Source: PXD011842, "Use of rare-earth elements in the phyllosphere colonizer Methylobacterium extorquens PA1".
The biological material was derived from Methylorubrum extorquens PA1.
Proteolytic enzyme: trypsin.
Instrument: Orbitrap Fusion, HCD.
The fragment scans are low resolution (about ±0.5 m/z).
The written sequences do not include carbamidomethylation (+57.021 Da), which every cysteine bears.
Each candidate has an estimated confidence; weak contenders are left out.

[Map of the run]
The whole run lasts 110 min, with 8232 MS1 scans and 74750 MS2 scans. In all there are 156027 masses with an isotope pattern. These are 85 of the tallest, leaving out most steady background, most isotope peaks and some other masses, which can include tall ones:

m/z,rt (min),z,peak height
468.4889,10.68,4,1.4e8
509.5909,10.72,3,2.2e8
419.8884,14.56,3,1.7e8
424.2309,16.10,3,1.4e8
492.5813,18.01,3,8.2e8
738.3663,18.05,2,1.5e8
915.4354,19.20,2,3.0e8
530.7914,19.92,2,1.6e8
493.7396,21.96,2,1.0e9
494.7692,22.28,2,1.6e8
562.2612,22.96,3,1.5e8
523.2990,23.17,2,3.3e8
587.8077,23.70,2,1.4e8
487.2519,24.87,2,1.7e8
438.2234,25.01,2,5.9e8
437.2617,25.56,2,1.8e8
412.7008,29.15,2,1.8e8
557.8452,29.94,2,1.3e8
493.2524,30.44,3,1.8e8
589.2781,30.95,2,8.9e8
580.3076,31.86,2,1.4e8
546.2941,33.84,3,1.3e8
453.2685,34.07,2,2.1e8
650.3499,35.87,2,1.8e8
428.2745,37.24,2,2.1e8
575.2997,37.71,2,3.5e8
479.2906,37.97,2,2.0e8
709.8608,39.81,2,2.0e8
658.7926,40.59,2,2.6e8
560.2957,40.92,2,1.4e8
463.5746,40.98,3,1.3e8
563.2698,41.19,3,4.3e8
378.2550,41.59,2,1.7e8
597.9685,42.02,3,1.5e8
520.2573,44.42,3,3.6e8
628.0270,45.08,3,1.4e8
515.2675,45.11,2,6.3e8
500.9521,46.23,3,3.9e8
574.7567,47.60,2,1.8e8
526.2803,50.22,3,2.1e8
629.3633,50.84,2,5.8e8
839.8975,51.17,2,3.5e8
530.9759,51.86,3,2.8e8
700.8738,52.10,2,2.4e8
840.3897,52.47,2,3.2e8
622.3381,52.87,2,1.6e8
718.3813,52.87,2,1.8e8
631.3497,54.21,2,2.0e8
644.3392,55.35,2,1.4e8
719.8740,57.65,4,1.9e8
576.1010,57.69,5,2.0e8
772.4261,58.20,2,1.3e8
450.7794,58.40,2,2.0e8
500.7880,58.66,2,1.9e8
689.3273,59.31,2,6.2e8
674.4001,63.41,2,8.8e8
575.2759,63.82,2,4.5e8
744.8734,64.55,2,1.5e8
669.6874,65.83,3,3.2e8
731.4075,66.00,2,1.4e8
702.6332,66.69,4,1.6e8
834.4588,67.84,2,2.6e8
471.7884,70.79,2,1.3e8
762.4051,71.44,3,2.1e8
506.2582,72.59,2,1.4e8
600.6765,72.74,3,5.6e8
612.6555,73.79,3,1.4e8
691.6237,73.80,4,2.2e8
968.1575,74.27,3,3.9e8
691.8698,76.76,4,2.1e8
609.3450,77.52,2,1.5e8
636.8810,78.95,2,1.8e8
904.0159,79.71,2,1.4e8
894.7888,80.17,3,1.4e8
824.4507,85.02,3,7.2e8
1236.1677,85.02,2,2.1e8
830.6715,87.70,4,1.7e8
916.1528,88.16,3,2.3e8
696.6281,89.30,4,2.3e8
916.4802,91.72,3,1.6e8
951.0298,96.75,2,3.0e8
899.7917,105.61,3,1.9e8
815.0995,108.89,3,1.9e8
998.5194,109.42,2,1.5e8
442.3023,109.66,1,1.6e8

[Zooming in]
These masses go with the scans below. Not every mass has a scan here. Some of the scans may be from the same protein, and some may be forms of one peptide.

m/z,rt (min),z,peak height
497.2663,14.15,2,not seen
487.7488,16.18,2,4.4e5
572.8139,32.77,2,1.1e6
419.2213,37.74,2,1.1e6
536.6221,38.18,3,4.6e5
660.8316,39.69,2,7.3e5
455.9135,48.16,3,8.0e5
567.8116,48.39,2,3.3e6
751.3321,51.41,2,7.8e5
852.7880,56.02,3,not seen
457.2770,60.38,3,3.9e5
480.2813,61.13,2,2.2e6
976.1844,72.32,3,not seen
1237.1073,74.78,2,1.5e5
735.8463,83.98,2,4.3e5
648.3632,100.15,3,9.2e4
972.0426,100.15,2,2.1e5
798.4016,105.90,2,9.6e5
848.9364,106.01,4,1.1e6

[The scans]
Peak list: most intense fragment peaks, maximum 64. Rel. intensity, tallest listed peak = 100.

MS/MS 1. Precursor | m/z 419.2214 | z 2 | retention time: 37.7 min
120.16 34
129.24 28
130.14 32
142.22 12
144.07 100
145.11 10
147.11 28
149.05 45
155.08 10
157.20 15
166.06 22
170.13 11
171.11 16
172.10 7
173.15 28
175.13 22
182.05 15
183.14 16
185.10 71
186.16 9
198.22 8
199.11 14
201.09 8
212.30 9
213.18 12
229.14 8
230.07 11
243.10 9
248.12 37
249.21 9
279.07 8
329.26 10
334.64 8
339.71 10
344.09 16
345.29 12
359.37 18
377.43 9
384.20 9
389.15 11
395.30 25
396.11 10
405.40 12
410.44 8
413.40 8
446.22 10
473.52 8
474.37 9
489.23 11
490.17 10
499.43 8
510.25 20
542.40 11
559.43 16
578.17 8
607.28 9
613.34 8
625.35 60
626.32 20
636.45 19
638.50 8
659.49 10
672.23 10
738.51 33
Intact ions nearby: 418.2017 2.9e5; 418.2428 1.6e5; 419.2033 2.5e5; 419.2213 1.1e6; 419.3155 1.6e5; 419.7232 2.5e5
Best hit: VLDDFTK
Probability correct: 98%
Peak identities: immonium F = 120.16; y1-NH3+ = 130.14; y1+ = 147.11; a2+ = 185.10; b2+ = 213.18; y2+ = 248.12; y3+ = 395.30; prec-H2O++ = 410.44; y4+ = 510.25; y5-H2O+ = 607.28; y5+ = 625.35; y5+ 13C = 626.32; y6+ = 738.51

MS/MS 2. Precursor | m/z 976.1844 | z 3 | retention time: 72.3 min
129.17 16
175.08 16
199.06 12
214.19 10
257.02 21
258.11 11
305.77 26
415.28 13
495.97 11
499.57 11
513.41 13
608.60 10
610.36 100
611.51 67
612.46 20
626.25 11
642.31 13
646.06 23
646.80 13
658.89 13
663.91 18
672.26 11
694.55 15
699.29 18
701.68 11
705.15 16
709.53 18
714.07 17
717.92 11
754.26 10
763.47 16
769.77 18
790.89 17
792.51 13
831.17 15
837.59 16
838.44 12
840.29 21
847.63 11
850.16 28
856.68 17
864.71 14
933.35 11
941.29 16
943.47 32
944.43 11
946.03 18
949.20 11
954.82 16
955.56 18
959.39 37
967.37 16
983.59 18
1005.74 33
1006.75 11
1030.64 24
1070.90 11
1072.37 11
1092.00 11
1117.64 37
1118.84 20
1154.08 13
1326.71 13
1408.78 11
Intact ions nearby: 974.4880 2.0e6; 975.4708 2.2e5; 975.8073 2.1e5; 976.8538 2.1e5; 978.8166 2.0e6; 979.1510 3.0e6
Best hit: LLVKEGDEVSAGQVVATISSPETEAQLR
Probability correct: 90%
Peak identities: y1+ = 175.08; b13++ = 663.91; y8+ = 943.47; y8+ 13C = 944.43; b19++ = 949.20; a9+ = 955.56; b9+ = 983.59; y9+ = 1030.64; y10+ = 1117.64; b13+ = 1326.71

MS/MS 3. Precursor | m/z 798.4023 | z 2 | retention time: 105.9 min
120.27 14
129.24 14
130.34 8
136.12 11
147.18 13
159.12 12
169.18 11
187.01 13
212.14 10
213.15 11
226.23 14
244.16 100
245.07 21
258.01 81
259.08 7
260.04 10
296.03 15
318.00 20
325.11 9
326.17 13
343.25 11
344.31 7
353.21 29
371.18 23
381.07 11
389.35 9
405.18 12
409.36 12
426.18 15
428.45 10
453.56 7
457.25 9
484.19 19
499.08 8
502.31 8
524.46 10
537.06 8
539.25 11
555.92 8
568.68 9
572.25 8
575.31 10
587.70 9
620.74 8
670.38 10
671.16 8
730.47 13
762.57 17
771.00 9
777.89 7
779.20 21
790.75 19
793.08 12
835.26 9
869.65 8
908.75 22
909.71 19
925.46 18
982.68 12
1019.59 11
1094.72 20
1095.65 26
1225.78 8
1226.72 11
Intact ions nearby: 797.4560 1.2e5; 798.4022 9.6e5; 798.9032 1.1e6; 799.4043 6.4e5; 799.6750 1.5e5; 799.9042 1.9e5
Best hit: EGALMWFDAFAIPK
Probability correct: 99%
Peak identities: immonium F = 120.27; y1+ = 147.18; b2-H2O+ = 169.18; b2+ = 187.01; y2-H2O+ = 226.23; y2+ = 244.16; b3+ = 258.01; a4+ = 343.25; b4-H2O+ = 353.21; b4+ = 371.18; y4+ = 428.45; b5-H2O+ = 484.19; b5+ = 502.31; y5+ = 575.31; b6-H2O+ = 670.38; b7+ = 835.26; y9+ = 1094.72; y10+ = 1225.78

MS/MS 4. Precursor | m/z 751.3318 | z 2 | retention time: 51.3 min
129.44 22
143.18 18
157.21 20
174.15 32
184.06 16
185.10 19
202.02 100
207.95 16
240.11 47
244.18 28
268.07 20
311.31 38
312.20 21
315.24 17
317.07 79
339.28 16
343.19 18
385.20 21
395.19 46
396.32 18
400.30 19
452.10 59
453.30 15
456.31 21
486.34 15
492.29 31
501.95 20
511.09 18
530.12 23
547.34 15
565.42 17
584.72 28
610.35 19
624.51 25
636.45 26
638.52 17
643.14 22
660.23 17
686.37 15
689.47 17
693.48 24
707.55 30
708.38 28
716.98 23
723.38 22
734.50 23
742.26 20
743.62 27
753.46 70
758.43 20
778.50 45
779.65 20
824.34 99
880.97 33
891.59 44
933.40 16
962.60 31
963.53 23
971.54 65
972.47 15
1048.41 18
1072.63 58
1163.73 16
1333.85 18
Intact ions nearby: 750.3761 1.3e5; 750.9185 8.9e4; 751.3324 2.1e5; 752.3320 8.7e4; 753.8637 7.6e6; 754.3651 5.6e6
Best hit: NSDLTFADADYNR
Probability correct: 99%
Peak identities: y1-H2O+ = 157.21; a2+ = 174.15; b2-H2O+ = 184.06; b2-NH3+ = 185.10; b2+ = 202.02; b3+ = 317.07; y3+ = 452.10; y3+ 13C = 453.30; y8++ = 486.34; y5+ = 638.52; b6-H2O+ = 660.23; prec-H2O++ = 742.26; y6+ = 753.46; y7+ = 824.34; y8+ = 971.54; y8+ 13C = 972.47; y9+ = 1072.63

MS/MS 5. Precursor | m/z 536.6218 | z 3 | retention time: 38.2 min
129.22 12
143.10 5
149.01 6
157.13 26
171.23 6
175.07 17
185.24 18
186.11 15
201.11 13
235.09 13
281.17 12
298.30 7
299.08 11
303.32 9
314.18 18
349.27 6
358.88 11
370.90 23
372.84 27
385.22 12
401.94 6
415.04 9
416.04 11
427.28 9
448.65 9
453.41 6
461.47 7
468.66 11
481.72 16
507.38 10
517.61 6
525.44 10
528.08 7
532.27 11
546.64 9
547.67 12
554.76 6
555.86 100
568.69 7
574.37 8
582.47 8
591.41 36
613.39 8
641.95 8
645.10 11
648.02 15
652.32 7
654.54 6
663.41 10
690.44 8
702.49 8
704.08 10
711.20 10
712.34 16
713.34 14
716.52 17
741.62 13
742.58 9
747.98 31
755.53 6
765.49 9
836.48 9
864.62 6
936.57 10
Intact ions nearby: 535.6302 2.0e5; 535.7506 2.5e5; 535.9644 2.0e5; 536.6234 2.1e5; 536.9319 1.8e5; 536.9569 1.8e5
Best hit: LAEIAPGPDGQRLDR
Probability correct: 99%
Peak identities: a2+ or y1-H2O+ = 157.13; y1+ = 175.07; b2+ = 185.24; b3+ = 314.18; y6++ = 372.84; y3-H2O+ = 385.22; b4+ = 427.28; b10++ = 461.47; y9++ = 507.38; b11++ = 525.44; y10++ = 555.86; y11++ = 591.41; y12++ = 648.02; b7+ = 652.32; y13++ = 712.34; y14++ = 747.98; b9+ = 864.62

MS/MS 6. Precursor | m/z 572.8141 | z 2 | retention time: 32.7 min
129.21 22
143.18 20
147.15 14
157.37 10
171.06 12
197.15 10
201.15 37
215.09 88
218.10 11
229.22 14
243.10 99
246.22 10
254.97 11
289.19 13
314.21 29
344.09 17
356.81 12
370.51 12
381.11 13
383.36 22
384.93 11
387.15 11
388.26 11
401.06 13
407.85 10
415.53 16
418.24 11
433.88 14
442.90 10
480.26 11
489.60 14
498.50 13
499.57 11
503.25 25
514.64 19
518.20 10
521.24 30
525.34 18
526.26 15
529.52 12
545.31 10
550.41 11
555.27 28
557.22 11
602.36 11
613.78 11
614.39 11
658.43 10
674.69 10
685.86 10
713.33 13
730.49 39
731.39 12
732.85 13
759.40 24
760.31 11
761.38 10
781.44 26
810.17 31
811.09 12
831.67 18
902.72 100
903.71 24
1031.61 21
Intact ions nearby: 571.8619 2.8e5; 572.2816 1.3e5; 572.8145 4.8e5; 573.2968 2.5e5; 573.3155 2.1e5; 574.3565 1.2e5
Best hit: IEATQVDVAAK
Probability correct: 99%
Peak identities: y1-H2O+ = 129.21; y1+ = 147.15; y2-NH3+ = 201.15; a2+ = 215.09; y2+ = 218.10; b2+ = 243.10; y3+ = 289.19; b3+ = 314.21; y4+ = 388.26; y5+ = 503.25; b5-H2O+ = 525.34; y6+ = 602.36; y7+ = 730.49; y7+ 13C = 731.39; y8+ = 831.67; y9+ = 902.72; y9+ 13C = 903.71; y10+ = 1031.61

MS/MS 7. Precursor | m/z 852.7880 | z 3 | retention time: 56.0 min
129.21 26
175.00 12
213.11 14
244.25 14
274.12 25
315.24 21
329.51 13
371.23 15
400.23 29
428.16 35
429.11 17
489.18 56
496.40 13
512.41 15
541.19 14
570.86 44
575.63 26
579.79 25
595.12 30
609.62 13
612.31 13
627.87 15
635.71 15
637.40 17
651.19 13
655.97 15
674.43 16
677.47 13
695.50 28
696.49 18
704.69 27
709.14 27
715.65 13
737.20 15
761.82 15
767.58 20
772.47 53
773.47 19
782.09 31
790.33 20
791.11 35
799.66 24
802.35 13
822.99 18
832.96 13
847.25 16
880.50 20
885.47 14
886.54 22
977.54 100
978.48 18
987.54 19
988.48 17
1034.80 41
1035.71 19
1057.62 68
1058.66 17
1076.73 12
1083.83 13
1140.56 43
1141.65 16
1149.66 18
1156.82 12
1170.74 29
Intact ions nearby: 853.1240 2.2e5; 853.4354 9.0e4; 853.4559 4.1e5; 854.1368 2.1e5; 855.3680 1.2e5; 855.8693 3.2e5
Best hit: KLVKPELLNNPGIYPDETTMQR
Probability correct: 90%
Peak identities: y1+ = 175.00; y8++ = 489.18; y9++ = 570.86; b10++ = 575.63; y11++ = 655.97; b6-H2O+ = 677.47; b6+ = 695.50; y12++ = 704.69; b13++ = 709.14; y13++ = 761.82; y20+++ = 772.47; y7+ = 880.50; y8+ = 977.54; y8+ 13C = 978.48; y9+ = 1140.56; y9+ 13C = 1141.65

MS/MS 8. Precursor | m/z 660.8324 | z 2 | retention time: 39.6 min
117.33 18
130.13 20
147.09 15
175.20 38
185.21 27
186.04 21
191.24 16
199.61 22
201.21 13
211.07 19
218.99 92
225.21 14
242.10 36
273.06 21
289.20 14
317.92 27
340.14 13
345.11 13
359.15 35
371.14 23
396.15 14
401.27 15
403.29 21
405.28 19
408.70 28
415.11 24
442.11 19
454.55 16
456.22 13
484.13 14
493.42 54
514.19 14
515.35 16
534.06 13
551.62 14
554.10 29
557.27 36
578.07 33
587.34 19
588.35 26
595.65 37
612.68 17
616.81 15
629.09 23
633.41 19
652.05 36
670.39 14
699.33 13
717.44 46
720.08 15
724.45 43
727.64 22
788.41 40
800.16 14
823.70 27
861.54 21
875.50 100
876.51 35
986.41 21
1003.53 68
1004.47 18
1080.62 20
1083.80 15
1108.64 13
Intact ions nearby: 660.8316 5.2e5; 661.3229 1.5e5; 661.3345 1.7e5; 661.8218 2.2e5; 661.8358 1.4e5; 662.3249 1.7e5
Best hit: FAVQSAEADVQR
Probability correct: 99%
Peak identities: y1+ = 175.20; a2+ = 191.24; b2-H2O+ = 201.21; y6++ = 359.15; b5-H2O+ = 515.35; b6-NH3+ or y11++ = 587.34; y5+ = 588.35; prec-H2O++ = 652.05; y6+ = 717.44; y7+ = 788.41; y8+ = 875.50; y8+ 13C = 876.51; y9+ = 1003.53; y9+ 13C = 1004.47

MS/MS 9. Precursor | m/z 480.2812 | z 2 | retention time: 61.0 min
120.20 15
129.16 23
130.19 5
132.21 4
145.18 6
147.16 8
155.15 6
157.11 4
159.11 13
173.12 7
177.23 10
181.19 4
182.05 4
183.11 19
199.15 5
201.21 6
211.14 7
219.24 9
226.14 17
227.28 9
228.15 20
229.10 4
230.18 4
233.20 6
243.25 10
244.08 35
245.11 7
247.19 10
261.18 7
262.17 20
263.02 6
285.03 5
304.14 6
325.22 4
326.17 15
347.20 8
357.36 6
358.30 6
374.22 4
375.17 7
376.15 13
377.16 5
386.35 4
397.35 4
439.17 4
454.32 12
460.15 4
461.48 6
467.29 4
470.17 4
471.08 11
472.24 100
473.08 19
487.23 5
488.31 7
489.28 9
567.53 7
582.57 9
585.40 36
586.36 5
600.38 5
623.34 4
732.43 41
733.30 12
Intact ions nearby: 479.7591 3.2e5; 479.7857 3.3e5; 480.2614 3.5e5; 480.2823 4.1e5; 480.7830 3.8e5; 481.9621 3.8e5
Best hit: AGVFLPLDK
Probability correct: 99%
Peak identities: immonium F = 120.20; b2+ or y1-H2O+ = 129.16; y1+ = 147.16; b3+ = 228.15; y2+ = 262.17; a4+ = 347.20; y4-H2O+ = 454.32; y4+ = 472.24; y4+ 13C = 473.08; b5+ = 488.31; y5+ = 585.40; y5+ 13C = 586.36; y6+ = 732.43; y6+ 13C = 733.30

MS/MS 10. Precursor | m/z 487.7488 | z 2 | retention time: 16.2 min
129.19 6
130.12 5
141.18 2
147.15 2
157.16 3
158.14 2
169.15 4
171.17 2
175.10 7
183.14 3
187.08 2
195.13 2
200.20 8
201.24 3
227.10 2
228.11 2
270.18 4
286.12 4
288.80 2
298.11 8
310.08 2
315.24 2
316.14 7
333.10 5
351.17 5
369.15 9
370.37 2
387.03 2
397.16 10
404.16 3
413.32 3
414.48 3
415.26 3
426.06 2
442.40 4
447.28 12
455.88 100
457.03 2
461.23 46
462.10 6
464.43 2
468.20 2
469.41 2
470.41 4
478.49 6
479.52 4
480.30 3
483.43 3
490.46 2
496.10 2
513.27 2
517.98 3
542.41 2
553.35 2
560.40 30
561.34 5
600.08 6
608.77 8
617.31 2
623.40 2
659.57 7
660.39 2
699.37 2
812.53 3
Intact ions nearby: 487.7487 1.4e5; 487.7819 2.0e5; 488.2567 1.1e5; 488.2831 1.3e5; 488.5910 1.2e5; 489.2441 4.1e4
Best hit: EGEVVGAGTR
Probability correct: 99%
Peak identities: y1-H2O+ = 157.16; b2-H2O+ = 169.15; y1+ = 175.10; b2+ = 187.08; b3-H2O+ = 298.11; y3-H2O+ = 315.24; y3+ = 333.10; b4-H2O+ = 397.16; y4+ = 404.16; b4+ = 415.26; y5+ = 461.23; y5+ 13C = 462.10; b6-H2O+ = 553.35; y6+ = 560.40; y6+ 13C = 561.34; b8+ = 699.37

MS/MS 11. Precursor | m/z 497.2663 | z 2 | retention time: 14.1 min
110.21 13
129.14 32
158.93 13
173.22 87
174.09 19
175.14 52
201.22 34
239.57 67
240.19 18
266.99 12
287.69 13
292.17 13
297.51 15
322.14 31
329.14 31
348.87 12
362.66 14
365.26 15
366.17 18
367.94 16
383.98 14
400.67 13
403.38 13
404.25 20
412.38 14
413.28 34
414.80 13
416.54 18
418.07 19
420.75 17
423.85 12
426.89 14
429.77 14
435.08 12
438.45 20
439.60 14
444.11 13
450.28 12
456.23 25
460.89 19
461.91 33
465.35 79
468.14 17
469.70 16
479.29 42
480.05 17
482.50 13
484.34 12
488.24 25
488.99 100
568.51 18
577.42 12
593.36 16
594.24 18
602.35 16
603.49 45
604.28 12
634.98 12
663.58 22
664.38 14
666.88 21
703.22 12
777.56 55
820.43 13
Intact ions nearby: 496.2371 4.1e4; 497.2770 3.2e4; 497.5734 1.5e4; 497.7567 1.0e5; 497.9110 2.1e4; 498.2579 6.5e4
Best hit: VGFSNASRR
Probability correct: 40%
Peak identities: a2+ = 129.14; y1+ = 175.14; y3+ = 418.07; y5+ = 603.49; y7-NH3+ = 820.43

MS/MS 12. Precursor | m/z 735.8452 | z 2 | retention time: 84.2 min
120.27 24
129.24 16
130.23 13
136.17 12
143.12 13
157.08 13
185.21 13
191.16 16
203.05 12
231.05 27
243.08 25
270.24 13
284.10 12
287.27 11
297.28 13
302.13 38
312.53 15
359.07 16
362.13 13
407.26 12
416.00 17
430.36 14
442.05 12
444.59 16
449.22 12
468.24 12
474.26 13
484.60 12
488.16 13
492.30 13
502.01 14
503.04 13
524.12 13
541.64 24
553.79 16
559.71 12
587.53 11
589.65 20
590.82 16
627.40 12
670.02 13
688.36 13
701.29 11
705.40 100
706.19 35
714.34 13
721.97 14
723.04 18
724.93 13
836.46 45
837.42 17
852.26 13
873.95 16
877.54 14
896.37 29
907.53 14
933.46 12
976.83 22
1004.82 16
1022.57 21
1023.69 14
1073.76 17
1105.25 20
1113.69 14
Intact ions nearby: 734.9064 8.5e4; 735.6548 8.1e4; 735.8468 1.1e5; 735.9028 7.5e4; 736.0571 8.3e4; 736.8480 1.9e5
Best hit: TEAFWMPFTANR
Probability correct: 90%
Peak identities: a2+ = 203.05; b2+ = 231.05; b3-H2O+ = 284.10; b3+ = 302.13; b4+ = 449.22; y6-NH3+ = 688.36; y6+ = 705.40; y7+ = 836.46; y7+ 13C = 837.42; y8+ = 1022.57; y8+ 13C = 1023.69

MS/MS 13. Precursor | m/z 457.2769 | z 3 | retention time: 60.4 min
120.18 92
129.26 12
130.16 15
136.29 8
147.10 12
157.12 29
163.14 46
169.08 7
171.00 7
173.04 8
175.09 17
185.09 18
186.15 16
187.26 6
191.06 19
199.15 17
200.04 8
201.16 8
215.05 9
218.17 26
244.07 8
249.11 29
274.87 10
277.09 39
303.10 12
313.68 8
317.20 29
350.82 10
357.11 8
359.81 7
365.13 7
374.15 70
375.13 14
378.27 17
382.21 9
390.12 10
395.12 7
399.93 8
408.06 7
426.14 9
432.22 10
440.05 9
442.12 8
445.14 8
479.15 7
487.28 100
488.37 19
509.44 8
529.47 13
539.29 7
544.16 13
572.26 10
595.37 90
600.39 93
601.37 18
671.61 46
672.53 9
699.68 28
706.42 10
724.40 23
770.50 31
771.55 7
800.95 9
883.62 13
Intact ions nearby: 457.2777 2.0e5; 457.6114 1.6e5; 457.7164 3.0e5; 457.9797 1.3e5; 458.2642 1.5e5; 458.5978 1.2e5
Best hit: KSLAEAVALIAQR
Probability correct: 99%
Peak identities: y1-H2O+ = 157.12; y1+ = 175.09; b2-NH3+ = 199.15; y2+ = 303.10; y3-NH3+ = 357.11; y3+ = 374.15; y3+ 13C = 375.13; b4-H2O+ = 382.21; y4+ = 487.28; y4+ 13C = 488.37; y5+ or b6+ = 600.39; y6+ = 671.61; y6+ 13C = 672.53; y7+ or b8+ = 770.50; b9+ = 883.62

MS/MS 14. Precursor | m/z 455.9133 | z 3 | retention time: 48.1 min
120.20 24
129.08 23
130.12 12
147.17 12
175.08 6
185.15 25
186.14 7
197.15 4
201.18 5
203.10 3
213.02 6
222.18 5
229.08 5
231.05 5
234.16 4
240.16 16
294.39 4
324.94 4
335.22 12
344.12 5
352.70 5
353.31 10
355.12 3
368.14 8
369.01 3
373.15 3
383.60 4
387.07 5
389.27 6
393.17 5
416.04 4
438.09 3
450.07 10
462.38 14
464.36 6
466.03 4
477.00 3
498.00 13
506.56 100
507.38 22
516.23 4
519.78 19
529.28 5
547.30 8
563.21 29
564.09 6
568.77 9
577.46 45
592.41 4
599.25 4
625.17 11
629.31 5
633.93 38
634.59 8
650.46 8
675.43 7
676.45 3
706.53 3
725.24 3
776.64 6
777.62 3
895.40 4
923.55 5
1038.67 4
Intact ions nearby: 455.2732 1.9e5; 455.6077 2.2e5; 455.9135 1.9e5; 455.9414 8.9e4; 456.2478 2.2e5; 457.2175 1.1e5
Compared with scan 1, this peptide measures about 528.29 Da heavier. The peaks in common include that scan's y1+. Moved by the same mass: scan 1's y2+ to 776.64 (y7+ here), y3+ to 923.55 (y8+ here), y4+ to 1038.67 (y9+ here).
Best hit: VLDDFTKETGIK
Probability correct: 99%
Peak identities: immonium F = 120.20; y1-H2O+ = 129.08; y1+ = 147.17; a2+ = 185.15; prec-H2O+++ = 450.07; y8++ = 462.38; y9++ = 519.78; y5-H2O+ = 529.28; y5+ = 547.30; y10-NH3++ or y10-H2O++ = 568.77; y10++ = 577.46; y11-H2O++ or y11-NH3++ = 625.17; y11++ = 633.93; y6+ = 675.43; y6+ 13C = 676.45; y7+ = 776.64; y7+ 13C = 777.62; y8+ = 923.55; y9+ = 1038.67

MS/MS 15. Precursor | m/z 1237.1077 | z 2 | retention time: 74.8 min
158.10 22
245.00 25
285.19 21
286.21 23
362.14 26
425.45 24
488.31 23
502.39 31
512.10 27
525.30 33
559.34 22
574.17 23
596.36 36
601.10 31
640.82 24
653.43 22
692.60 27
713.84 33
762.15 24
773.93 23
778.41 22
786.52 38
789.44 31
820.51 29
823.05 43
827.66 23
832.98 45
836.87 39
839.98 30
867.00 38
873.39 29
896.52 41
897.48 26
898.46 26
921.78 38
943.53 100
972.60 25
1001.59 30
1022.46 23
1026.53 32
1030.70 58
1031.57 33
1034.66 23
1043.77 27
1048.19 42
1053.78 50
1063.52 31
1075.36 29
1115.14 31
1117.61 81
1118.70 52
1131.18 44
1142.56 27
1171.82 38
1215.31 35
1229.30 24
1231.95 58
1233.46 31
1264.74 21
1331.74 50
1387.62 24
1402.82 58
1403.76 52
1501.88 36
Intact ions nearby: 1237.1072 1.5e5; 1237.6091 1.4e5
Against scan 2, this peptide measures about 453.33 Da lighter. The peaks in common include that scan's y8+, y9+ and y10+. Shifted by that mass: scan 2's b13+ to 873.39 (b9+ here).
Best hit: EGDEVSAGQVVATISSPETEAQLR
Probability correct: 90%
Peak identities: y1-NH3+ = 158.10; b3-NH3+ = 285.19; b9+ = 873.39; y8+ = 943.53; b10+ or y19++ = 972.60; y9+ = 1030.70; y9+ 13C = 1031.57; y10+ = 1117.61; y10+ 13C = 1118.70; b12+ = 1142.56; y12+ = 1331.74; y13+ = 1402.82; y13+ 13C = 1403.76; y14+ = 1501.88

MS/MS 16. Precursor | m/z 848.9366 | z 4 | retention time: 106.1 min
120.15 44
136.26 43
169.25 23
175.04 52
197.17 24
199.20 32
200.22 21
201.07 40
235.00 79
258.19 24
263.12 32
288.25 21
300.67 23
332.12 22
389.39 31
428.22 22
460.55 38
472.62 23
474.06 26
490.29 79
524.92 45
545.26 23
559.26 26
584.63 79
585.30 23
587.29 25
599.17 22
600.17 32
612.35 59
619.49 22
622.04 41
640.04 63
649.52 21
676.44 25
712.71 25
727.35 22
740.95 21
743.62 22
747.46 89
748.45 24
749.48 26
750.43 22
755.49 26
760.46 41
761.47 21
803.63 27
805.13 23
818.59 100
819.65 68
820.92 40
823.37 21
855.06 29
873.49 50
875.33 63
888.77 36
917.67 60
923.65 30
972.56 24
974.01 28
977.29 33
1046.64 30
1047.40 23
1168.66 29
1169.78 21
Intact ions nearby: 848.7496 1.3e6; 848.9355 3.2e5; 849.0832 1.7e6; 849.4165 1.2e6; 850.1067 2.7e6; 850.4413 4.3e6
Best hit: unidentified

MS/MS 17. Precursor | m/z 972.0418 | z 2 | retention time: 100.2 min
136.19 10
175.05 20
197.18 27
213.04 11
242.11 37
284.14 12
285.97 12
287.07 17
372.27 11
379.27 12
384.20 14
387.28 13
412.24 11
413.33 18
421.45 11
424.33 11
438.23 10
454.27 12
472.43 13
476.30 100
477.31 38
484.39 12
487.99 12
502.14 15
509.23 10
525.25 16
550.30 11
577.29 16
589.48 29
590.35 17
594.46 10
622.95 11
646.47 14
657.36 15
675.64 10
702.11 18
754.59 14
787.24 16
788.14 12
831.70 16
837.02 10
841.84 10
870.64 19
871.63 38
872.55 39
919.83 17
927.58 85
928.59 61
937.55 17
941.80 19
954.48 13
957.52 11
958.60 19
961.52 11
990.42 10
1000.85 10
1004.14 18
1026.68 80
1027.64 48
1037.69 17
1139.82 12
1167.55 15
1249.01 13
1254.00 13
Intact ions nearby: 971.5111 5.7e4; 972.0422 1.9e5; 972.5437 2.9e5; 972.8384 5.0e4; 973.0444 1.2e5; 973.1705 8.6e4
Best hit: AAVLGDYNIVGPALLPGFR
Probability correct: 99%
Peak identities: immonium Y = 136.19; y1+ = 175.05; b3+ = 242.11; y3+ = 379.27; a5+ = 384.20; b5+ = 412.24; y4+ = 476.30; y4+ 13C = 477.31; b6-H2O+ = 509.23; y5+ = 589.48; y8+ = 870.64; y9+ = 927.58; y9+ 13C = 928.59; y10+ = 1026.68; y10+ 13C = 1027.64; y11+ = 1139.82; y12+ = 1254.00

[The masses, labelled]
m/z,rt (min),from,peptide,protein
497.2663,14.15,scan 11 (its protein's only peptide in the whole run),VGFSNASRR (only a guess),"Uncharacterized protein (A0AAX3WJH8), if the peptide is right (rests on one peptide)"
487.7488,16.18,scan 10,EGEVVGAGTR,Efflux transporter periplasmic adaptor subunit (A0A1S1P8C5)
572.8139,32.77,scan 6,IEATQVDVAAK,Efflux transporter periplasmic adaptor subunit (A0A1S1P8C5)
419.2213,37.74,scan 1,VLDDFTK,Putrescine-binding periplasmic protein (A0AAX3WF48)
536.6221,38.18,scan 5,LAEIAPGPDGQRLDR,Aminotransferase class-III (B7KRX1)
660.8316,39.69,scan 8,FAVQSAEADVQR,Efflux transporter periplasmic adaptor subunit (A0A1S1P8C5)
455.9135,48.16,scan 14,VLDDFTKETGIK,Putrescine-binding periplasmic protein (A0AAX3WF48)
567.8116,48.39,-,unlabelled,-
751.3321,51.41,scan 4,NSDLTFADADYNR,Efflux transporter periplasmic adaptor subunit (A0A1S1P8C5)
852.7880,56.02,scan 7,KLVKPELLNNPGIYPDETTMQR,Putrescine-binding periplasmic protein (A0AAX3WF48)
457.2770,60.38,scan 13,KSLAEAVALIAQR,Efflux transporter periplasmic adaptor subunit (A0A1S1P8C5)
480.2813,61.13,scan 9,AGVFLPLDK,Putrescine-binding periplasmic protein (A0AAX3WF48)
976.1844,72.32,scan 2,LLVKEGDEVSAGQVVATISSPETEAQLR,Efflux transporter periplasmic adaptor subunit (A0A1S1P8C5)
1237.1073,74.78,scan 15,EGDEVSAGQVVATISSPETEAQLR,Efflux transporter periplasmic adaptor subunit (A0A1S1P8C5)
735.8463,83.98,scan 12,TEAFWMPFTANR,Aminotransferase class-III (B7KRX1)
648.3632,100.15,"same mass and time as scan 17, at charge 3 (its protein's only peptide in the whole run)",AAVLGDYNIVGPALLPGFR,Endonuclease/exonuclease/phosphatase family protein (A0AAX3WE32) (rests on one peptide)
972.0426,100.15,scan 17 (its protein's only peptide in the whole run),AAVLGDYNIVGPALLPGFR,Endonuclease/exonuclease/phosphatase family protein (A0AAX3WE32) (rests on one peptide)
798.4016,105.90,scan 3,EGALMWFDAFAIPK,Putrescine-binding periplasmic protein (A0AAX3WF48)
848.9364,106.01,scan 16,unlabelled,-

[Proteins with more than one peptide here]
- Scans 1, 3, 7, 9 and 14: 5 peptides of Putrescine-binding periplasmic protein (KEC54_22605, A0AAX3WF48, Methylorubrum extorquens). These scans cover residues 42-53, 92-100, 267-280 and 319-340 of its 366 residues.
- Scans 2, 4, 6, 8, 10, 13 and 15: 7 peptides of Efflux transporter periplasmic adaptor subunit (BK022_05505, A0A1S1P8C5, Methylorubrum extorquens). These scans cover residues 60-70, 78-105, 116-141, 182-193 and 218-227 of its 343 residues.
- Scans 5 and 12: 2 peptides of Aminotransferase class-III (Mchl_1456, B7KRX1, Methylorubrum extorquens). These scans cover residues 12-23 and 98-112 of its 445 residues.